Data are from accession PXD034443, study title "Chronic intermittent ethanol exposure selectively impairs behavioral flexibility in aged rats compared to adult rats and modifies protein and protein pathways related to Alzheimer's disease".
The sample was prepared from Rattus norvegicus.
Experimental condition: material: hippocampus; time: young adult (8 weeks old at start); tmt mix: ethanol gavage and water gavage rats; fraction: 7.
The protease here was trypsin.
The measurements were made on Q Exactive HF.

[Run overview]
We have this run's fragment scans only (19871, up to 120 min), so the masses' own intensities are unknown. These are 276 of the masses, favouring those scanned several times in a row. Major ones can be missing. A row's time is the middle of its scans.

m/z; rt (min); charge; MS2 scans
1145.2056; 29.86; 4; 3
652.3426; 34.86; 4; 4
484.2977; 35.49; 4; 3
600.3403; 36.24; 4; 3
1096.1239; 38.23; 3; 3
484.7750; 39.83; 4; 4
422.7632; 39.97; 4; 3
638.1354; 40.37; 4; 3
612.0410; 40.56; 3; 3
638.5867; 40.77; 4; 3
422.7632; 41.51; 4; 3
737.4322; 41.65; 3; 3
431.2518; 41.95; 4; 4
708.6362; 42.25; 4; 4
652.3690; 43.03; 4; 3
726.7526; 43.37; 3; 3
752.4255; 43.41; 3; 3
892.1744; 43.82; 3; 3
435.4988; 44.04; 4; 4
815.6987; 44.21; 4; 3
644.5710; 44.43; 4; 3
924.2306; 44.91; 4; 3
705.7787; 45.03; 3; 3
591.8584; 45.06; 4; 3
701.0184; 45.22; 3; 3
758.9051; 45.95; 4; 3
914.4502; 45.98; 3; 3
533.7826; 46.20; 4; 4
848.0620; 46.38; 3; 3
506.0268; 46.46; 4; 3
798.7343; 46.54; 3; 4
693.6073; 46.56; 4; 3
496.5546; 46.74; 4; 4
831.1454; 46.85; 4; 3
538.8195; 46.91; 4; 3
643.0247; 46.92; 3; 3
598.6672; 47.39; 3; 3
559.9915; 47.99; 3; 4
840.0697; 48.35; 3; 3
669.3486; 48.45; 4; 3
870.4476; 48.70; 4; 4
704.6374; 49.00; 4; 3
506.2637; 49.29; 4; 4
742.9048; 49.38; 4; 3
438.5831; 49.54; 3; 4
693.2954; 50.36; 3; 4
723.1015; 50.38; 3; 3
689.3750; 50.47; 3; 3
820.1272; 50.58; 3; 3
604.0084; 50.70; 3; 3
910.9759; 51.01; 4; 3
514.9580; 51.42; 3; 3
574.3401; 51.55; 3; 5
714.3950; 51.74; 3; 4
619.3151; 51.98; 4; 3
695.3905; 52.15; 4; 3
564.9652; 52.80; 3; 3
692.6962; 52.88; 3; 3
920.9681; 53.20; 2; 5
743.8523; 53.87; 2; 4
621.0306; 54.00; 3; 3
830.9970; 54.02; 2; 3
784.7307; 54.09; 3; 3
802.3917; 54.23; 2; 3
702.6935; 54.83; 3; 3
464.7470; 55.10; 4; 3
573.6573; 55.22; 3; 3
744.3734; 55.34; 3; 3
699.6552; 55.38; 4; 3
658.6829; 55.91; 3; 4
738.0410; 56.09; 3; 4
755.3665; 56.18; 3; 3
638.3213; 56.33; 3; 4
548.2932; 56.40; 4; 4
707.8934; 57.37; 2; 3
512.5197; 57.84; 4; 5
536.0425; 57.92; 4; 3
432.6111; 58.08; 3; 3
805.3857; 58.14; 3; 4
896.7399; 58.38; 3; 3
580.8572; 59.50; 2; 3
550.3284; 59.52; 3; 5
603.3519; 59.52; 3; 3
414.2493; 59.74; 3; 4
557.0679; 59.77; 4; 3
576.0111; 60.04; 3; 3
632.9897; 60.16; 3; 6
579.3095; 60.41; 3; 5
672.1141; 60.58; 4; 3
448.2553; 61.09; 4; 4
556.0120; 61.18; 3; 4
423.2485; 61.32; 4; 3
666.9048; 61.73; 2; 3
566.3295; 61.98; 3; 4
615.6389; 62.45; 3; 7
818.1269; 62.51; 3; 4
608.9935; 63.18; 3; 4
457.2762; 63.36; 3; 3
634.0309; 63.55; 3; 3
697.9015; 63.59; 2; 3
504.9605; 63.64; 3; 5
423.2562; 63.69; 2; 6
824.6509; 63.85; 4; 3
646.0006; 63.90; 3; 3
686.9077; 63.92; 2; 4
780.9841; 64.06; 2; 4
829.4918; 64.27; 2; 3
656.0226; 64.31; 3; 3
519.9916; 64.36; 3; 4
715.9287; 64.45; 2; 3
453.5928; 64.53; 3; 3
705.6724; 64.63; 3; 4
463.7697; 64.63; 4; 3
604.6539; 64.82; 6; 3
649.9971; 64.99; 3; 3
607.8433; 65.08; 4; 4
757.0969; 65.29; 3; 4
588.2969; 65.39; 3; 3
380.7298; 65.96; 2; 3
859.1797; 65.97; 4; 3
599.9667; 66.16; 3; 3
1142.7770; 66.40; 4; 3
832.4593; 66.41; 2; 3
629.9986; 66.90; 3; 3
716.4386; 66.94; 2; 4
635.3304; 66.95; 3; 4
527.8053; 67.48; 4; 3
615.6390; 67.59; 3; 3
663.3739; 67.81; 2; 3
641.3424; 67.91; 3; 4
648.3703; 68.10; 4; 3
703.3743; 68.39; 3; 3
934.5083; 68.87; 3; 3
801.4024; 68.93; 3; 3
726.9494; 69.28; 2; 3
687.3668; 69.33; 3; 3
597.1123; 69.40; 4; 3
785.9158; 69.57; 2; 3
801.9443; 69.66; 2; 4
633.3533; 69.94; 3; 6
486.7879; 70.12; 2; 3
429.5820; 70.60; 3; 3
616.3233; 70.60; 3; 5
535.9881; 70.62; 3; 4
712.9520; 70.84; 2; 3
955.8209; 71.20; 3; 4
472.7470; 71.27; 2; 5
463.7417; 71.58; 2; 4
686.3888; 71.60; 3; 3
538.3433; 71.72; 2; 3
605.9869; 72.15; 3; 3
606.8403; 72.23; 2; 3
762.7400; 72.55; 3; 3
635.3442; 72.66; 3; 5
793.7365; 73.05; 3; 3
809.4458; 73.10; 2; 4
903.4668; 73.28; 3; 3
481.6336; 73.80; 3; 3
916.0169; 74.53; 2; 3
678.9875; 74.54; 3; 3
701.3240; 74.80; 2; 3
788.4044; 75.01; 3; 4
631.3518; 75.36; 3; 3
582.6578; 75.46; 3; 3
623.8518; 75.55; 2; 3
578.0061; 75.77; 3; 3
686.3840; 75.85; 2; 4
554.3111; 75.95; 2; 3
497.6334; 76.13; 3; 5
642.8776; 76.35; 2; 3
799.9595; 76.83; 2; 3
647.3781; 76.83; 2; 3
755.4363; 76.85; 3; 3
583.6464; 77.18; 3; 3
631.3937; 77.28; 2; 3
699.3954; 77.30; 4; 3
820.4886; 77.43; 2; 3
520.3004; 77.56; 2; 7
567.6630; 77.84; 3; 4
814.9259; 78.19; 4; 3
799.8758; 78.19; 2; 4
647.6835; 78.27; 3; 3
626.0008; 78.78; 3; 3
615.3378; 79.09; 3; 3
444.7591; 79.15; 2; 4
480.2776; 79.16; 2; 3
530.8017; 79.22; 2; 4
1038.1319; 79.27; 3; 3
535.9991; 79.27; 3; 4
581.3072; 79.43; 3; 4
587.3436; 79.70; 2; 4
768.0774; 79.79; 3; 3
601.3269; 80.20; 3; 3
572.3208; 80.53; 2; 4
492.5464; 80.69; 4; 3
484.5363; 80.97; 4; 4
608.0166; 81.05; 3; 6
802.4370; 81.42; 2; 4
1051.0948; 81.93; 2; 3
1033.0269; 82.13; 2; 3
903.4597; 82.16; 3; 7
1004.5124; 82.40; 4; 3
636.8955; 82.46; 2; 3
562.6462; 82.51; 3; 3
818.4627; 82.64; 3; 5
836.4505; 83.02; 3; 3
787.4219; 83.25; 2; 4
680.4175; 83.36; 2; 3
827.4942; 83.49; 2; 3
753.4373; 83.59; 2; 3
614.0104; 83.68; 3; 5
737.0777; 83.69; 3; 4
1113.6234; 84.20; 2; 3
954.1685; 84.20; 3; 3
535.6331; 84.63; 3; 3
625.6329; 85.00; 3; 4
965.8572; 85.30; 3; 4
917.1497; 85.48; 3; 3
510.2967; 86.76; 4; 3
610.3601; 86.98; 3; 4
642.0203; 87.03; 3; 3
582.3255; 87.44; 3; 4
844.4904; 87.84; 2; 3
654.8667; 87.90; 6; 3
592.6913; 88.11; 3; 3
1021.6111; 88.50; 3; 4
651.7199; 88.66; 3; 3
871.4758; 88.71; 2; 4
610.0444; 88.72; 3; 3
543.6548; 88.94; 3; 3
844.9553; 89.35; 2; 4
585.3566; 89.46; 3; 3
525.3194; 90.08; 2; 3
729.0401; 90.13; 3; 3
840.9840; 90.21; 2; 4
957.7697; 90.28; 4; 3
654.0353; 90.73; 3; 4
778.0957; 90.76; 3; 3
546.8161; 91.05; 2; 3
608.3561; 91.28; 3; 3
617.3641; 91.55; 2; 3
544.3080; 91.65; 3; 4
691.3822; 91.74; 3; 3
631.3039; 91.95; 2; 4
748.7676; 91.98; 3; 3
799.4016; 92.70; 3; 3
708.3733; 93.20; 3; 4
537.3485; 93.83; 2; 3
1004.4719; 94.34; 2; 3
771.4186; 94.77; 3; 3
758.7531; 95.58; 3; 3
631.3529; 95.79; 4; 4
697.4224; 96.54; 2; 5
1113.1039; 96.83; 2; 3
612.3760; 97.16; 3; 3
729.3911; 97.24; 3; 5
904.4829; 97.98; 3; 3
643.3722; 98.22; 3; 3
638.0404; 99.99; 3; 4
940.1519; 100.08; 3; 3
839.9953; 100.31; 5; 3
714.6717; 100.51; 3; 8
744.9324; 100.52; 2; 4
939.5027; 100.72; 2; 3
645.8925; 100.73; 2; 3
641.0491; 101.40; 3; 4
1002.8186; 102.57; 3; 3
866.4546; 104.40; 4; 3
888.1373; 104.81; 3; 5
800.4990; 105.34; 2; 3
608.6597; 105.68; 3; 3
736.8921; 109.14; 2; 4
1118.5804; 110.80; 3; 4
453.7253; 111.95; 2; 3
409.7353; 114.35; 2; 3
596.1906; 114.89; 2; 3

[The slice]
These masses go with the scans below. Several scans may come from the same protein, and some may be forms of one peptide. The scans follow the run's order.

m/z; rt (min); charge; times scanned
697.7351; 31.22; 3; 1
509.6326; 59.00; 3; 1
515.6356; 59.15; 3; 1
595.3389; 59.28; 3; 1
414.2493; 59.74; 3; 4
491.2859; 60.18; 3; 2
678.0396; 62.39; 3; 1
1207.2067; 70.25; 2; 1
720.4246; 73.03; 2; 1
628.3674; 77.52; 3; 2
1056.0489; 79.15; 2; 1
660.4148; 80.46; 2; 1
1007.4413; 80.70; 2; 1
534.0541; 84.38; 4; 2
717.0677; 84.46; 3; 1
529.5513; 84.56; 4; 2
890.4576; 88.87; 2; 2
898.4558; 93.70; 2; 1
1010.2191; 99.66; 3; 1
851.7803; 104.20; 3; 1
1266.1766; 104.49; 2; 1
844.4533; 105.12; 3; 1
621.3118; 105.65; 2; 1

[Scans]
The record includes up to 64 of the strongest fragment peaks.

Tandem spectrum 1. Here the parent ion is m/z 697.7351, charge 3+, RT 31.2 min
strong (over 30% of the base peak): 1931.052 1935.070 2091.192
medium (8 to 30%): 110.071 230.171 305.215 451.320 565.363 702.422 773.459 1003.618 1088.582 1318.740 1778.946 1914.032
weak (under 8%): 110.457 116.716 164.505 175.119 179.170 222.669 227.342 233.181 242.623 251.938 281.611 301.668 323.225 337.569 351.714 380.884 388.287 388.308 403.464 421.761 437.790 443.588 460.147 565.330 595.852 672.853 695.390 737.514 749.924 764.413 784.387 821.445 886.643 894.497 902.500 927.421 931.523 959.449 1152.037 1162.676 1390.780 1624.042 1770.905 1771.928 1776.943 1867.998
Assignments: 2091.192 p; 565.363 y2; 1318.740 b5; 1003.618 b3; 702.422 y3; 110.071 imm H; 451.320 y1; 773.459 y4; 305.215 intact tag; 1088.582 y6; 351.714 y3 2+; 437.790 b2 2+; 737.514 b1; 695.390 b6 2+; 902.500 y5
Possible sequences:
#1 [+304.2071]-K[+304.2071]HEWEAHNK[+304.2071] (near certain, 99%)
Protein: Spectrin beta chain (Sptbn1, A6JQC5)

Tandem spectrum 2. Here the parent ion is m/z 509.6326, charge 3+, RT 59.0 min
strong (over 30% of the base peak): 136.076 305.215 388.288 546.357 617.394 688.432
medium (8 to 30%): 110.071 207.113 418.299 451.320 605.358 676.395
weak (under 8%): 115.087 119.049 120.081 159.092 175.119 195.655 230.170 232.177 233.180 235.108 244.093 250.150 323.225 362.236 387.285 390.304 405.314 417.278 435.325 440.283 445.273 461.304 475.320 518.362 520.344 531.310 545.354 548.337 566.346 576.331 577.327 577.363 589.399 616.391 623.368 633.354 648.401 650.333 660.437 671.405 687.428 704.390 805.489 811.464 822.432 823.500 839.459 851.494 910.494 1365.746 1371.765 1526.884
Assignments: nothing assigned
Possible sequences: no confident match

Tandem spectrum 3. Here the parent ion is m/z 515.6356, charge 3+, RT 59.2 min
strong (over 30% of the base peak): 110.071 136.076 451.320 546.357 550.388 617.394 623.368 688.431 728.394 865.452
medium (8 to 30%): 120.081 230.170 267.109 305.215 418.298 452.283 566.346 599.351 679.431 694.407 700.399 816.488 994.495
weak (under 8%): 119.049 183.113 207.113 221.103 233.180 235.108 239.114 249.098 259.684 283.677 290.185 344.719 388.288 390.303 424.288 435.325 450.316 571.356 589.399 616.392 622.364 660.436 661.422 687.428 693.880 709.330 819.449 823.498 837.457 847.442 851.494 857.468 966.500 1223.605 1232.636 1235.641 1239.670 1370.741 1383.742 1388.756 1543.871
Assignments: 136.076 imm Y; 688.431 b4; 617.394 b3; 451.320 y1; 546.357 b2; 623.368 y3; 694.407 y4; 418.298 b1; 566.346 y2; 305.215 intact tag; 207.113 AY-CO internal; 851.494 b5; 857.468 y5; 660.436 a4; 235.108 AY internal; 589.399 a3; 390.303 a1; 823.498 a5; 283.677 y2 2+
Possible sequences:
#1 [+304.2071]-LQAAYAGDK[+304.2071] (near certain, 99%)
Protein: Spectrin beta chain (Sptbn1, A6JQC5)

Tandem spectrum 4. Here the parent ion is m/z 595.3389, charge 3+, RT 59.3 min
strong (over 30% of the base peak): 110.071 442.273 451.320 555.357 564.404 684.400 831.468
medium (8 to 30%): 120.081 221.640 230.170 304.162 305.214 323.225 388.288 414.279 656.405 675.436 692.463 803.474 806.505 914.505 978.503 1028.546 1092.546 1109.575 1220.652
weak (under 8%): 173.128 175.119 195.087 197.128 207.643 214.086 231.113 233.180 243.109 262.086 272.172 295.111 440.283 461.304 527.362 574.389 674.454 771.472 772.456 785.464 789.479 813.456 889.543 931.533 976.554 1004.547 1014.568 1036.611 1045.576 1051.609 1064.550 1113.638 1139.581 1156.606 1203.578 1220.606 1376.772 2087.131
Assignments: 684.400 b3; 451.320 y1; 442.273 b1; 831.468 b4; 564.404 y2; 555.357 b2; 110.071 imm H; 120.081 imm F; 978.503 b5; 803.474 a4; 656.405 a3; 1092.546 b6; 305.214 intact tag; 806.505 y4; 414.279 a1; 1028.546 b6-CH4SO; 675.436 y3-NH3; 914.505 b5-CH4SO; 221.640 b1 2+; 692.463 y3; 527.362 a2; 789.479 y4-NH3; 1156.606 b7-CH4SO; 813.456 b4-H2O; 295.111 FM[+15.9949] internal; 262.086 M[+15.9949]N internal; 674.454 y3-H2O; 1220.606 b7; 1064.550 a6; 243.109 NQ internal; 1203.578 b7-NH3; 889.543 y5-CH4SO; 1036.611 y6-CH4SO
Possible sequences:
#1 [+304.2071]-HLEFM[+15.9949]NQLK[+304.2071] (near certain, 99%)
Protein: Kinesin light chain 1 (Klc1, P37285)

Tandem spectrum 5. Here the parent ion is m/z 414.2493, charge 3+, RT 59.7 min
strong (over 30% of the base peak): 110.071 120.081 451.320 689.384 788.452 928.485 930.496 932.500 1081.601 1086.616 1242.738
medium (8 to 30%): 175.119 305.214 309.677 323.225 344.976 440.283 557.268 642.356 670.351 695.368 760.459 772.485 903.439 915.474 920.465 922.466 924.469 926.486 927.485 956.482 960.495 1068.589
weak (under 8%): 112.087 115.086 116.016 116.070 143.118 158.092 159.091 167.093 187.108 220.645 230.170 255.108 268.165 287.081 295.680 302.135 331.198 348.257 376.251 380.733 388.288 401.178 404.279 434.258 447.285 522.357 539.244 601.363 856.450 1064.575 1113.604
Assignments: nothing assigned
Possible sequences: no peptide assigned

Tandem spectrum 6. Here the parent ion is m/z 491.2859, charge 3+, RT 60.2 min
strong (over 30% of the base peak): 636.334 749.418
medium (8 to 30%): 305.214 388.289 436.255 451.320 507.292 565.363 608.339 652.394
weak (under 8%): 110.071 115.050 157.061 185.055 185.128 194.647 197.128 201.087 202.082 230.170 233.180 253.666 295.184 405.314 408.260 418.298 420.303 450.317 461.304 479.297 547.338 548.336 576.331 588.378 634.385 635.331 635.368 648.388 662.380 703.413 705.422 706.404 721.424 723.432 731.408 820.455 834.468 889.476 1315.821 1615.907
Assignments: 636.334 b3; 749.418 b4; 451.320 y1; 652.394 y3; 507.292 b2; 565.363 y2; 305.214 intact tag; 436.255 b1; 608.339 a3; 723.432 y4; 820.455 b5; 548.336 y2-NH3; 721.424 a4; 635.368 y3-NH3; 202.082 SN internal; 705.422 y4-H2O; 706.404 y4-NH3; 408.260 a1; 889.476 b6-H2O; 201.087 AE internal; 731.408 b4-H2O; 634.385 y3-H2O; 479.297 a2; 185.128 LA internal
Possible sequences:
#1 [+304.2071]-MAELASNK[+304.2071] (near certain, 99%)
Protein: Spectrin beta chain (Sptbn1, A6JQC5)

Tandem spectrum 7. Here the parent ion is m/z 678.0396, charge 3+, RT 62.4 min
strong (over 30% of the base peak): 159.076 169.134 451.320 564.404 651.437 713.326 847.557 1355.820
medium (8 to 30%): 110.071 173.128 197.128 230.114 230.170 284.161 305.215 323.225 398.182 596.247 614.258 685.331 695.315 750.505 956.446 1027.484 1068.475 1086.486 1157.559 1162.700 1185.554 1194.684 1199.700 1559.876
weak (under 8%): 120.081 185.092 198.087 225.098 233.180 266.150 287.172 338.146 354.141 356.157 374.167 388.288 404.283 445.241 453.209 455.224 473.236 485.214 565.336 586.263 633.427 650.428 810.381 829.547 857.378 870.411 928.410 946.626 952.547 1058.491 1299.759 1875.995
Assignments: 651.437 y3; 451.320 y1; 847.557 y5; 713.326 PYHSEV internal; 159.076 b2; 169.134 VP-CO internal; 564.404 y2; 614.258 PYHSE internal; 1185.554 b12; 1086.486 b11; 110.071 imm H; 750.505 y4; 197.128 VP internal; 230.114 b3; 398.182 PYH internal; 284.161 PVS internal; 305.215 intact tag; 1068.475 b11-H2O; 1559.876 y11; 1162.700 y8; 1157.559 a12; 453.209 HSEV internal; 870.411 b9; 266.150 PVS-H2O internal; 946.626 y6; 356.157 b5-H2O; 1299.759 y9; 374.167 b5; 455.224 b6-H2O; 829.547 y5-H2O; 485.214 PYHS internal; 473.236 b6; 354.141 HSE internal; 445.241 a6; 1058.491 a11; 633.427 y3-H2O; 225.098 HS internal
Possible sequences:
#1 SAASGVPYHSEVPVSLK[+304.2071] (near certain, 99%)
Protein: Spectrin beta chain (Sptbn1, A6JQC5)

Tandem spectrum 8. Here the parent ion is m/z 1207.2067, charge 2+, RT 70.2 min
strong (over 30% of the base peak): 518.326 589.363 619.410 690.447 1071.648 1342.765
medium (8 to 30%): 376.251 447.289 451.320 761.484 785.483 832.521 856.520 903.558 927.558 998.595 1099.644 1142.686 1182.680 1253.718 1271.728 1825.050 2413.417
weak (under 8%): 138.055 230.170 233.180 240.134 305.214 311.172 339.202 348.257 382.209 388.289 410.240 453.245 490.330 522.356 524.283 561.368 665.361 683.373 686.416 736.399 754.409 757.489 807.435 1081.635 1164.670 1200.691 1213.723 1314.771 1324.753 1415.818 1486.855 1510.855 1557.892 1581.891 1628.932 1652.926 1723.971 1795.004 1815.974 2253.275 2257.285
Assignments: 619.410 y3; 589.363 b4; 1071.648 y9; 1342.765 b13; 518.326 b3; 690.447 y4; 927.558 b8; 2413.417 p; 856.520 b7; 998.595 b9; 785.483 b6; 1253.718 b12-H2O; 451.320 y1; 761.484 y5; 447.289 b2; 376.251 b1; 832.521 y6; 1271.728 b12; 1142.686 y10; 1099.644 b10; 1182.680 b11-H2O; 903.558 y7; 1825.050 y18; 1200.691 b11; 1314.771 y12; 1415.818 y13; 1213.723 y11; 1486.855 y14; 561.368 a4; 1795.004 b19; 305.214 intact tag; 453.245 PAAAAA internal; 382.209 PAAAA internal; 1557.892 y15; 1628.932 y16; 757.489 a6; 410.240 PVAAA internal; 686.416 b5; 1723.971 b18; 348.257 a1; 311.172 AAAP internal; 490.330 a3; 1324.753 b13-H2O; 240.134 AAP internal; 1081.635 b10-H2O; 1652.926 b17; 339.202 AAPV internal; 1581.891 b16; 1510.855 b15; 522.356 y2
Possible sequences:
#1 [+304.2071]-AAAAPVAAATTAAPAAAAAPAK[+304.2071] (near certain, 99%)
Protein: Large ribosomal subunit protein uL10 (Rplp0, P19945)

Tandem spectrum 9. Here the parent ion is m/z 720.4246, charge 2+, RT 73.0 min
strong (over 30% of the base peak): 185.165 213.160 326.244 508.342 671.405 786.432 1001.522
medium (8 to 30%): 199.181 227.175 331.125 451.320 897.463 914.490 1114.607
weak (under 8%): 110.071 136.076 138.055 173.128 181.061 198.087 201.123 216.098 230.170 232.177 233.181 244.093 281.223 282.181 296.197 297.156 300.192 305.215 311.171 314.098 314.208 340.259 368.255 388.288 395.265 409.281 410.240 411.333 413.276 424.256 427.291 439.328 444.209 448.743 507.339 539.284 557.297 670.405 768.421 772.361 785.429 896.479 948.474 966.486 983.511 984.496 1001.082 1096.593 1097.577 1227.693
Assignments: 213.160 b2; 508.342 y2; 1001.522 y6; 671.405 y3; 786.432 y4; 326.244 b3; 185.165 a2; 451.320 y1; 914.490 y5; 227.175 LL internal; 199.181 LL-CO internal; 1114.607 y7; 897.463 y5-NH3; 331.125 SQD internal; 216.098 SQ internal; 305.215 intact tag; 983.511 y6-H2O; 136.076 imm Y; 244.093 QD internal; 444.209 LSQD internal; 896.479 y5-H2O; 1227.693 y8; 314.208 LLS internal; 448.743 y5-H2O 2+; 201.123 LS internal; 296.197 LLS-H2O internal; 984.496 y6-NH3; 439.328 b4; 411.333 a4; 768.421 y4-H2O; 340.259 LLL internal; 1096.593 y7-H2O; 173.128 LS-CO internal; 427.291 LLLS internal; 198.087 SQ-H2O internal; 1097.577 y7-NH3
Possible sequences:
#1 VLLLSQDYGK[+304.2071] (near certain, 99%)
Protein: Spectrin beta chain (Sptbn1, A6JQC5)

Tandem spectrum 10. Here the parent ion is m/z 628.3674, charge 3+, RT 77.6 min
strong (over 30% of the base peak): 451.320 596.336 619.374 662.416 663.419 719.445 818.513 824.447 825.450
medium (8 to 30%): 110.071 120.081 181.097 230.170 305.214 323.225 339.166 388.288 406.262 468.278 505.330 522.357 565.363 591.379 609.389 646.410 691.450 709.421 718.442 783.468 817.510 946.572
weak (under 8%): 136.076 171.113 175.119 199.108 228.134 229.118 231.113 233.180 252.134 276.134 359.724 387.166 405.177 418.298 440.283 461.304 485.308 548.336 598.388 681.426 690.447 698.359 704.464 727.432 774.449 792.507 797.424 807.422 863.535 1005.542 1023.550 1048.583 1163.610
Assignments: 619.374 b3; 662.416 y3; 451.320 y1; 718.442 b4; 565.363 y2; 120.081 imm F; 305.214 intact tag; 591.379 a3; 505.330 b2; 406.262 b1; 817.510 b5; 1048.583 y6-H2O; 690.447 a4; 548.336 y2-NH3; 405.177 QFE internal; 387.166 QFE-H2O internal
Possible sequences:
#1 [+304.2071]-TVNVVQFEPNK[+304.2071] (near certain, 99%)
Protein: Glycine--tRNA ligase (Gars1, Q5I0G4)

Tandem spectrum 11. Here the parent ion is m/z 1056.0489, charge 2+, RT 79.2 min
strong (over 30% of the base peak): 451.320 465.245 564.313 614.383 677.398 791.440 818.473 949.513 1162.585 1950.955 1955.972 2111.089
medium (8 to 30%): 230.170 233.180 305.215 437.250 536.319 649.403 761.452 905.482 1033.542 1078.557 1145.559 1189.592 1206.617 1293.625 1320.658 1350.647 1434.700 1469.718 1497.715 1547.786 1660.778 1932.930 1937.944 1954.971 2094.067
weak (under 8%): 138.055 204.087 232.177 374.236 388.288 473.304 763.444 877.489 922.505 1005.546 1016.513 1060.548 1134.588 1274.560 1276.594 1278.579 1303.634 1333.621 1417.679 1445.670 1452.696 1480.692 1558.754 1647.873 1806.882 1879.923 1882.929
Assignments: 2111.089 p; 465.245 b1; 564.313 b2; 677.398 b3; 818.473 y4; 451.320 y1; 614.383 y2; 1162.585 b7; 949.513 y5; 791.440 b4; 1434.700 y9; 1033.542 b6; 1078.557 y6; 905.482 b5; 536.319 a2; 305.215 intact tag; 1293.625 b8; 1320.658 y8; 761.452 y3; 1497.715 b10; 1350.647 b9; 1547.786 y10; 1206.617 y7; 437.250 a1; 1469.718 a10; 1660.778 b11; 649.403 a3; 1145.559 b7-NH3; 1189.592 y7-NH3; 1134.588 a7; 1417.679 y9-NH3; 1005.546 a6; 1276.594 b8-NH3; 877.489 a5; 1060.548 y6-H2O; 1303.634 y8-NH3; 763.444 a4; 1480.692 b10-NH3; 1016.513 b6-NH3; 1333.621 b9-NH3
Possible sequences:
#1 [+304.2071]-C[+57.0215]VINNQEMGFYK[+304.2071] (near certain, 99%)
Protein: Spectrin beta chain (Sptbn1, A6JQC5)

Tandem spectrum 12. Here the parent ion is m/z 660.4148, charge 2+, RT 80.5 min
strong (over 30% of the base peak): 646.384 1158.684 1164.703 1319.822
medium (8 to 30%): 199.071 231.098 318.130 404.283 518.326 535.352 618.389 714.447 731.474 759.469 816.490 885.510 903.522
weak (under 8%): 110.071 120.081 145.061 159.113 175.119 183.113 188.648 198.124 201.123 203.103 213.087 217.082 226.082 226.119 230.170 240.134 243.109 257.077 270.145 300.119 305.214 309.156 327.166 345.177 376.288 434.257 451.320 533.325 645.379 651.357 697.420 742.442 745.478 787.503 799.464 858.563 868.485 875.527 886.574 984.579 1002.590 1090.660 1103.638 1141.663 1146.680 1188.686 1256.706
Assignments: 1319.822 p; 745.478 b4; 175.119 y1; 886.574 y8; 305.214 intact tag; 434.257 b1; 858.563 b5; 533.325 b2; 787.503 y7
Possible sequences:
#1 [+304.2071]-EVLVLTSVR (very likely, 90%)
Protein: Phosducin-like protein (Pdcl, Q63737)

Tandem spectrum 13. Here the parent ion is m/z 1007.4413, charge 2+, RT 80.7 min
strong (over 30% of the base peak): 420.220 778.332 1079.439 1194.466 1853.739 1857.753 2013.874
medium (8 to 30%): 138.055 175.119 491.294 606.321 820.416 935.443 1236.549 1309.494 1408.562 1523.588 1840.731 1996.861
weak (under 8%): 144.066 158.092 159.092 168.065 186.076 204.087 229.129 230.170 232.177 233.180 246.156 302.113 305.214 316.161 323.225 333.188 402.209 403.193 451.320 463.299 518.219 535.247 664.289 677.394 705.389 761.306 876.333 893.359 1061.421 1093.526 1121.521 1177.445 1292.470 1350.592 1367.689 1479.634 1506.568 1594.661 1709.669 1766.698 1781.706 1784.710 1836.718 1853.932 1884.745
Assignments: 2013.874 p; 1079.439 y9; 778.332 y7; 420.220 y4; 1194.466 y10; 1408.562 y12; 935.443 b5; 606.321 b2; 1523.588 y13; 820.416 b4; 175.119 y1; 1236.549 b7; 491.294 b1; 1309.494 y11; 535.247 y5; 463.299 a1; 305.214 intact tag; 705.389 b3; 893.359 y8; 1594.661 b10; 761.306 y7-NH3; 1177.445 y10-NH3; 1121.521 b6; 159.092 imm W; 1061.421 y9-H2O; 664.289 y6; 1506.568 y13-NH3; 158.092 y1-NH3; 1479.634 b9; 333.188 y3; 229.129 y2-NH3; 876.333 y8-NH3; 1292.470 y11-NH3; 1350.592 b8; 677.394 a3; 246.156 y2; 518.219 y5-NH3; 402.209 y4-H2O; 302.113 DW internal; 316.161 y3-NH3; 403.193 y4-NH3; 1093.526 a6
Possible sequences:
#1 [+304.2071]-WDVDDWDNEN[+0.9840]SSAR (near certain, 99%)
Protein: Spectrin beta chain (Sptbn1, A6JQC5)

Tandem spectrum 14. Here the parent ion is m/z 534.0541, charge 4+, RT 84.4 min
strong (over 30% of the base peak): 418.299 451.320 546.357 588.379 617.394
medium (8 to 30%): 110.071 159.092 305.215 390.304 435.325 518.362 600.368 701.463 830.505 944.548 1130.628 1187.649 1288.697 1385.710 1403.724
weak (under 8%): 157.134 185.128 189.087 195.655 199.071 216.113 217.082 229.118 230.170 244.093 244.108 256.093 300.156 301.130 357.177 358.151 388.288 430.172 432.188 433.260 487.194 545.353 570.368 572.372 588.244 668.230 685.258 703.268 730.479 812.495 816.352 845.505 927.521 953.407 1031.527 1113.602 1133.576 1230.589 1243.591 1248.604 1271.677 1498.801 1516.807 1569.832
Assignments: 546.357 b2; 617.394 b3; 588.379 y2; 418.299 b1; 451.320 y1; 1403.724 y9; 701.463 y3; 944.548 y5; 1187.649 y7; 159.092 imm W; 305.215 intact tag; 1288.697 y8; 1385.710 y9-H2O; 1130.628 y6; 830.505 y4; 518.362 a2; 390.304 a1; 110.071 imm H; 600.368 b3-NH3; 845.505 b5; 812.495 y4-H2O; 244.093 NE internal; 157.134 AL-CO internal; 730.479 b4; 229.118 LD internal; 1516.807 y10; 244.108 GW internal; 1113.602 y6-NH3; 487.194 GWNE internal; 301.130 WN internal; 570.368 y2-H2O; 217.082 DT internal; 185.128 AL internal; 927.521 y5-NH3; 357.177 NEL internal; 1271.677 y8-NH3; 358.151 GWN internal; 1498.801 y10-H2O; 189.087 DT-CO internal; 300.156 ALD internal; 216.113 GW-CO internal; 199.071 DT-H2O internal; 1569.832 y11-H2O; 430.172 WNE internal
Possible sequences:
#1 [+304.2071]-LQALDTGWNELHK[+304.2071] (near certain, 99%)
Protein: Spectrin beta chain (Sptbn1, A6JQC5)

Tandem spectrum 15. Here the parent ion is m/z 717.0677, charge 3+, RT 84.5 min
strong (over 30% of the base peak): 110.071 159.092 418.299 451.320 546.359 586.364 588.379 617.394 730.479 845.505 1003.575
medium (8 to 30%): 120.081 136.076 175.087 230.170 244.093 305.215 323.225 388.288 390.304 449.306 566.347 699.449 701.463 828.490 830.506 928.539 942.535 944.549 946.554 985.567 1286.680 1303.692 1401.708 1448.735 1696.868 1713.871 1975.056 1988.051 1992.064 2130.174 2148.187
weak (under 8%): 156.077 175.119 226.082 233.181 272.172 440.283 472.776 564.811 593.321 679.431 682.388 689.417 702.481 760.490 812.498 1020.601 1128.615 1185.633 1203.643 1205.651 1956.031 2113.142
Relative to scan 14, the neutral mass is about 15.99 Da heavier. Shared peaks include scan 14's b3, b4, b5, y1, y2, y3, y4 and y5. Shifted by that mass: that scan's y7 to 1203.643.
Assignments: 588.379 y2; 451.320 y1; 617.394 b3; 110.071 imm H; 845.505 b5; 1003.575 b7; 730.479 b4; 546.359 b2; 418.299 b1; 159.092 imm W; 305.215 intact tag; 946.554 b6; 701.463 y3; 944.549 y5; 1448.735 b10; 985.567 b7-H2O; 1286.680 y8-H2O; 244.093 NE internal; 390.304 a1; 830.506 y4; 1401.708 y9-H2O; 928.539 b6-H2O; 564.811 y6-H2O 2+; 472.776 y5 2+; 702.481 a4; 593.321 y7-H2O 2+; 1203.643 y7; 1128.615 y6-H2O; 1205.651 b8; 226.082 NE-H2O internal; 1185.633 y7-H2O; 812.498 y4-H2O
Possible sequences:
#1 [+304.2071]-LQALDTGW[+15.9949]NELHK[+304.2071] (very likely, 90%)
Protein: Spectrin beta chain (Sptbn1, A6JQC5)

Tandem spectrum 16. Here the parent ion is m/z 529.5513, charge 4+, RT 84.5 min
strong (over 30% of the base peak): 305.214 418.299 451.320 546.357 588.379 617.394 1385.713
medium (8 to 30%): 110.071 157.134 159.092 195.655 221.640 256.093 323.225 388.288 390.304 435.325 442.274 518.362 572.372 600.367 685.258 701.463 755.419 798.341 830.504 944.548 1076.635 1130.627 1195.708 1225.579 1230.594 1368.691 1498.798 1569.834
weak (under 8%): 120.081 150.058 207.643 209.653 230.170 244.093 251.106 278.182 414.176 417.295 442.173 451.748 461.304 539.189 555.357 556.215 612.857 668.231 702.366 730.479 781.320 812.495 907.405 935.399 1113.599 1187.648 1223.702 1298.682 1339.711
Relative to scan 14, this peptide measures about 18.01 Da lighter. Recurring here: scan 14's b4, y1, y2, y3, y4, y5, y6 and y7. Moved by the same mass: scan 14's y9 to 1385.713, y10 to 1498.798.
Assignments: 546.357 b2; 588.379 y2; 418.299 b1; 617.394 b3; 451.320 y1; 1385.713 y9; 305.214 intact tag; 701.463 y3; 944.548 y5; 110.071 imm H; 159.092 imm W; 600.367 b3-NH3; 390.304 a1; 1498.798 y10; 1130.627 y6; 830.504 y4; 1368.691 y9-NH3; 518.362 a2; 1569.834 y11; 256.093 DT[-18.0106]G internal; 812.495 y4-H2O; 244.093 NE internal; 442.173 DT[-18.0106]GW internal; 730.479 b4; 1187.648 y7; 1113.599 y6-NH3
Possible sequences:
#1 [+304.2071]-LQALDT[-18.0106]GWNELHK[+304.2071] (toss-up, 50%)
#2 [+304.2071]-LQALD[-18.0106]TGWNELHK[+304.2071] (toss-up, 40%)
Protein: Spectrin beta chain (Sptbn1, A6JQC5)

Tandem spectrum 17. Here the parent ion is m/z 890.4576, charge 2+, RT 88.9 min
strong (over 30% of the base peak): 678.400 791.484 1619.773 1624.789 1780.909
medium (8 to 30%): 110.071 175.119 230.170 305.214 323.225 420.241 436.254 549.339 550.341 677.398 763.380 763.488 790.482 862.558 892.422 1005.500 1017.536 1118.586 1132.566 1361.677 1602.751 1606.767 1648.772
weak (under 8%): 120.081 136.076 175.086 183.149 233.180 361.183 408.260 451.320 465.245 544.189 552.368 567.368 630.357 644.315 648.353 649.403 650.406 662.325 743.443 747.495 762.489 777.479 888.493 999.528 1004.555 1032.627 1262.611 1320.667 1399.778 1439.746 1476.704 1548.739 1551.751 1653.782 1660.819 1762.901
Assignments: 1017.536 y8; 892.422 b5; 175.119 y1; 1005.500 b6; 420.241 b1; 305.214 intact tag; 1118.586 b7; 763.380 b4; 1132.566 y9; 644.315 y5-H2O; 662.325 y5; 888.493 y7; 648.353 b3; 1320.667 b8; 361.183 y3; 999.528 y8-H2O
Possible sequences:
#1 [+304.2071]-DVEDEILW[+15.9949]VGER (very likely, 90%)
Protein: Spectrin beta chain (Sptbn1, A6JQC5)

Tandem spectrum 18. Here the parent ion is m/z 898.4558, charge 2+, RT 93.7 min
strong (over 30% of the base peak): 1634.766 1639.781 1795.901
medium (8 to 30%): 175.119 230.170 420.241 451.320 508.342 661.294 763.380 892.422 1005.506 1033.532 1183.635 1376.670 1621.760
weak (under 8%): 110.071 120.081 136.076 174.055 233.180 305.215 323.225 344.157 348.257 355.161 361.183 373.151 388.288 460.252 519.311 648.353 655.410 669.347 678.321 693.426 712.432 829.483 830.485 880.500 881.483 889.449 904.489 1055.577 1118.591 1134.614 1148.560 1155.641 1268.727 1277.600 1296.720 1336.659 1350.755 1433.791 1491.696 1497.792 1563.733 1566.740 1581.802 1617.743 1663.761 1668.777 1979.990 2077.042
Against scan 17, the neutral mass is about 16.00 Da heavier. Shared peaks include that scan's b1, b3, b4, b5, b6, b7, y1 and y3. Moved by the same mass: scan 17's b8 to 1336.659, y5 to 678.321, y7 to 904.489, y8 to 1033.532, y9 to 1148.560.
Assignments: 1795.901 p; 661.294 y5-NH3; 1033.532 y8; 1376.670 y11; 892.422 b5; 175.119 y1; 1005.506 b6; 420.241 b1; 763.380 b4; 904.489 y7; 1148.560 y9; 1277.600 y10; 305.215 intact tag; 1118.591 b7; 1336.659 b8; 648.353 b3; 460.252 y4; 889.449 p-H2O 2+; 344.157 y3-NH3; 361.183 y3; 519.311 b2; 678.321 y5
Possible sequences:
#1 [+304.2071]-DVEDEILW[+31.9898]VGER (very likely, 90%)
Protein: Spectrin beta chain (Sptbn1, A6JQC5)

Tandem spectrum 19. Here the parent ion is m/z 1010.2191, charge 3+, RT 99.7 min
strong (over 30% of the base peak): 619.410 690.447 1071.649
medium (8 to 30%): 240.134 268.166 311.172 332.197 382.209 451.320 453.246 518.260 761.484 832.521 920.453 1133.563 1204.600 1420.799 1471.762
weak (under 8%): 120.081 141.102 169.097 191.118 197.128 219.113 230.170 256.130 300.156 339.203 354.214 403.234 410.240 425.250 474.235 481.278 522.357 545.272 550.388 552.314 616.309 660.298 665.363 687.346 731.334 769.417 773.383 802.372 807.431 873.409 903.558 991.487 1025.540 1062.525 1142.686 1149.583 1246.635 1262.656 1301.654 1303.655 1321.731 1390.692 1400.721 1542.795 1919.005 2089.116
Compared with scan 8, this peptide measures about 615.24 Da heavier. Shared peaks include scan 8's y2, y3, y4, y5, y6, y7, y9 and y10. Shifted by that mass: that scan's b1 to 991.487 (b10 here), b2 to 1062.525 (b11 here), b3 to 1133.563 (b12 here), b4 to 1204.600 (b13 here), b5 to 1301.654 (b14 here).
Assignments: 619.410 y3; 1071.649 y9; 690.447 y4; 1204.600 b13; 451.320 y1; 761.484 y5; 1133.563 b12; 832.521 y6; 1471.762 b16; 240.134 AAP internal; 311.172 AAAP internal; 382.209 PAAAA internal; 920.453 b9; 332.197 b3; 268.166 APV internal; 518.260 b5; 453.246 PAAAAA internal; 169.097 AP internal; 1062.525 b11; 773.383 b8; 219.113 b2; 991.487 b10; 1400.721 b15; 339.203 AAPV internal; 903.558 y7; 1542.795 b17; 1142.686 y10; 410.240 PVAAA internal; 300.156 LAD internal; 522.357 y2; 120.081 imm F; 1301.654 b14; 545.272 PSAFAA internal; 191.118 a2; 141.102 AP-CO internal; 403.234 b4; 256.130 PSA internal; 474.235 PSAFA internal; 197.128 PV internal
Possible sequences:
#1 AFLADPSAFAAAAPVAAATTAAPAAAAAPAK[+304.2071] (near certain, 99%)
Protein: Large ribosomal subunit protein uL10 (Rplp0, P19945)

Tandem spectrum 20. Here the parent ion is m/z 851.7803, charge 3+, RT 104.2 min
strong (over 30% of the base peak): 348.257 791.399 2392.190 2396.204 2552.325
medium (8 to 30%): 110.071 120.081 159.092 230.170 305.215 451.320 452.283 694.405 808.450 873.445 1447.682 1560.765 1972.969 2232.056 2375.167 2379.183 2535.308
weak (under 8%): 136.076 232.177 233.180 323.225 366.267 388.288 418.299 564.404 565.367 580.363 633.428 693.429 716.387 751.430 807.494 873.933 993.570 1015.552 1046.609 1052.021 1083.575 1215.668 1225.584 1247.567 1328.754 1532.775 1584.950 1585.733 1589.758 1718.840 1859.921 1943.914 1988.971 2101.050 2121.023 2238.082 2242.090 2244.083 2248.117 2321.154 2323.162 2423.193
Assignments: nothing assigned
Possible sequences: no confident match

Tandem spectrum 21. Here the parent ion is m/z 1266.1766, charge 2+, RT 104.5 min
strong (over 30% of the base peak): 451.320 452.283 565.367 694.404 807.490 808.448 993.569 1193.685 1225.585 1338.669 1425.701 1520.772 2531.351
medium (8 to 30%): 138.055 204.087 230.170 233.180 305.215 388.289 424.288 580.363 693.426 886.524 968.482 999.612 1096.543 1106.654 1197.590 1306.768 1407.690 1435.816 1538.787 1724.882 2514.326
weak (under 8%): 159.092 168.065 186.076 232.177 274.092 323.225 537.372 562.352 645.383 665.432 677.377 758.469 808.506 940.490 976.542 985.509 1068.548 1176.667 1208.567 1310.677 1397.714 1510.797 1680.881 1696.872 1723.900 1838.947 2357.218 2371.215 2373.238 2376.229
Assignments: 2531.351 p; 694.404 y3; 1225.585 b7; 993.569 y5; 452.283 b1; 451.320 y1; 808.448 b4; 1338.669 b8; 1425.701 b9; 565.367 b2; 807.490 y4; 1193.685 y7; 1520.772 b10-H2O; 1407.690 b9-H2O; 305.215 intact tag; 1538.787 b10; 580.363 y2; 1096.543 b6; 693.426 b3; 1106.654 y6; 968.482 b5; 424.288 a1; 1306.768 y8; 1197.590 a7; 1435.816 y9; 940.490 a5; 1310.677 a8; 1068.548 a6; 159.092 imm W; 1510.797 a10; 665.432 a3; 976.542 y5-NH3; 677.377 y3-NH3; 562.352 y2-H2O; 537.372 a2; 1723.900 y11; 1397.714 a9; 1208.567 b7-NH3; 1176.667 y7-NH3
Possible sequences:
#1 [+304.2071]-FLQDC[+57.0215]QELSLWINEK[+304.2071] (near certain, 99%)
Protein: Spectrin beta chain (Sptbn1, A6JQC5)

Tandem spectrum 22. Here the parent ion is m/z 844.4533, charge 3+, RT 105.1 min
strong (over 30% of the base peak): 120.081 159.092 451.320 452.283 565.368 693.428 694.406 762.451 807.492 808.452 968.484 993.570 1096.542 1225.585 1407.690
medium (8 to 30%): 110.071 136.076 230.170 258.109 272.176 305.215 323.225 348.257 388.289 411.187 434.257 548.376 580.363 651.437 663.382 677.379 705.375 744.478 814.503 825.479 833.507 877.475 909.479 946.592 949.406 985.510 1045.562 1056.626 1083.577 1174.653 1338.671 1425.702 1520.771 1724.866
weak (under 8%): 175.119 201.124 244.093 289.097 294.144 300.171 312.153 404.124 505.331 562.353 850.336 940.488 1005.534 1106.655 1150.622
Same neutral mass as scan 21, in a different charge state. Recurring here: that scan's b8, b9, y1, y2, y3, y4, y5 and y6.
Assignments: 1225.585 b7; 694.406 y3; 808.452 b4; 451.320 y1; 693.428 b3; 968.484 b5; 807.492 y4; 159.092 imm W; 565.368 b2; 993.570 y5; 1096.542 b6; 120.081 imm F; 1407.690 b9-H2O; 452.283 b1; 580.363 y2; 305.215 intact tag; 1338.671 b8; 1425.702 b9; 258.109 QE internal; 1724.866 b11; 272.176 LW-CO internal; 1520.771 b10-H2O; 677.379 y3-NH3; 300.171 LW internal; 201.124 LS internal; 940.488 a5; 289.097 C[+57.0215]Q internal; 562.353 y2-H2O; 1106.655 y6; 404.124 QDC[+57.0215] internal; 244.093 QD internal
Possible sequences:
#1 [+304.2071]-FLQDC[+57.0215]QELSLWINEK[+304.2071] (near certain, 99%)
Protein: Spectrin beta chain (Sptbn1, A6JQC5)

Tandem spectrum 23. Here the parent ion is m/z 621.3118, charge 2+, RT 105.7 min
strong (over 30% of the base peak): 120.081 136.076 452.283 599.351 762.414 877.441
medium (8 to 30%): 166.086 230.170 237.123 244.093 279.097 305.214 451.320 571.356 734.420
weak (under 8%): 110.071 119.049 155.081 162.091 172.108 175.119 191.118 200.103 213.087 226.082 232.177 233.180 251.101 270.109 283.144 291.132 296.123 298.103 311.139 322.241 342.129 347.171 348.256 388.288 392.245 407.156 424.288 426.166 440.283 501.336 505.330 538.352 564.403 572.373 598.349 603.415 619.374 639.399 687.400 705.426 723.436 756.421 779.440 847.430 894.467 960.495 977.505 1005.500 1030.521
Assignments: 599.351 b2; 136.076 imm Y; 877.441 b4; 452.283 b1; 120.081 imm F; 762.414 b3; 166.086 y1; 279.097 YD internal; 734.420 a3; 571.356 a2; 305.214 intact tag; 244.093 DQ internal; 237.123 y2; 1005.500 b5; 424.288 a1; 426.166 FYD internal; 977.505 a5; 251.101 YD-CO internal; 283.144 FY-CO internal; 172.108 QA-CO internal; 347.171 y3-H2O; 200.103 QA internal; 311.139 FY internal; 407.156 YDQ internal
Possible sequences:
#1 [+304.2071]-FFYDQAF (very likely, 95%)
Protein: Glycine--tRNA ligase (Gars1, Q5I0G4)

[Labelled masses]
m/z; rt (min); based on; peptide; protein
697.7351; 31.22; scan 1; [+304.2071]-K[+304.2071]HEWEAHNK[+304.2071]; Sptbn1
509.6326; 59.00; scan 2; unassigned; -
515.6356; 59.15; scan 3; [+304.2071]-LQAAYAGDK[+304.2071]; Sptbn1
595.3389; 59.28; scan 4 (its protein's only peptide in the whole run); [+304.2071]-HLEFM[+15.9949]NQLK[+304.2071]; Klc1 (rests on one peptide)
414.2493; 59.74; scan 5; unassigned; -
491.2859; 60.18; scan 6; [+304.2071]-MAELASNK[+304.2071]; Sptbn1
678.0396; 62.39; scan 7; SAASGVPYHSEVPVSLK[+304.2071]; Sptbn1
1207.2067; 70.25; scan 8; [+304.2071]-AAAAPVAAATTAAPAAAAAPAK[+304.2071]; Rplp0
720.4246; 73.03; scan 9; VLLLSQDYGK[+304.2071]; Sptbn1
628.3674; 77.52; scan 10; [+304.2071]-TVNVVQFEPNK[+304.2071]; Gars1
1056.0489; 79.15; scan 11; [+304.2071]-C[+57.0215]VINNQEMGFYK[+304.2071]; Sptbn1
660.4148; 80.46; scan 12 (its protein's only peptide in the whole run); [+304.2071]-EVLVLTSVR; Pdcl (rests on one peptide)
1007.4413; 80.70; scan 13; [+304.2071]-WDVDDWDNEN[+0.9840]SSAR; Sptbn1
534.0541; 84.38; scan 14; [+304.2071]-LQALDTGWNELHK[+304.2071]; Sptbn1
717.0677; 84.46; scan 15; [+304.2071]-LQALDTGW[+15.9949]NELHK[+304.2071]; Sptbn1
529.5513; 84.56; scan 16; [+304.2071]-LQALDT[-18.0106]GWNELHK[+304.2071] (site uncertain); Sptbn1
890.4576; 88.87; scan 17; [+304.2071]-DVEDEILW[+15.9949]VGER; Sptbn1
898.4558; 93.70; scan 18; [+304.2071]-DVEDEILW[+31.9898]VGER; Sptbn1
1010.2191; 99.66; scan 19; AFLADPSAFAAAAPVAAATTAAPAAAAAPAK[+304.2071]; Rplp0
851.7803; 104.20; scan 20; unassigned; -
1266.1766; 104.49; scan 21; [+304.2071]-FLQDC[+57.0215]QELSLWINEK[+304.2071]; Sptbn1
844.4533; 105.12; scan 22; [+304.2071]-FLQDC[+57.0215]QELSLWINEK[+304.2071]; Sptbn1
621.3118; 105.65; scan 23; [+304.2071]-FFYDQAF; Gars1

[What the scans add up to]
- Scans 1, 3, 6, 7, 9, 11, 13, 14, 15, 16, 17, 18, 21 and 22: 10 peptides of Spectrin beta chain (Sptbn1, A6JQC5). These scans cover residues 25-38, 549-558, 1144-1156, 1280-1294, 1320-1327, 1493-1504, 1870-1878, 2206-2214, 2226-2237 and 2241-2257 of its 2363 residues.
- Scans 8 and 19: 2 peptides of Large ribosomal subunit protein uL10 (Rplp0, P19945). These scans cover residues 267-297 of its 317 residues.
- Scans 10 and 23: 2 peptides of Glycine--tRNA ligase (Gars1, Q5I0G4). These scans cover residues 121-127 and 480-490 of its 728 residues.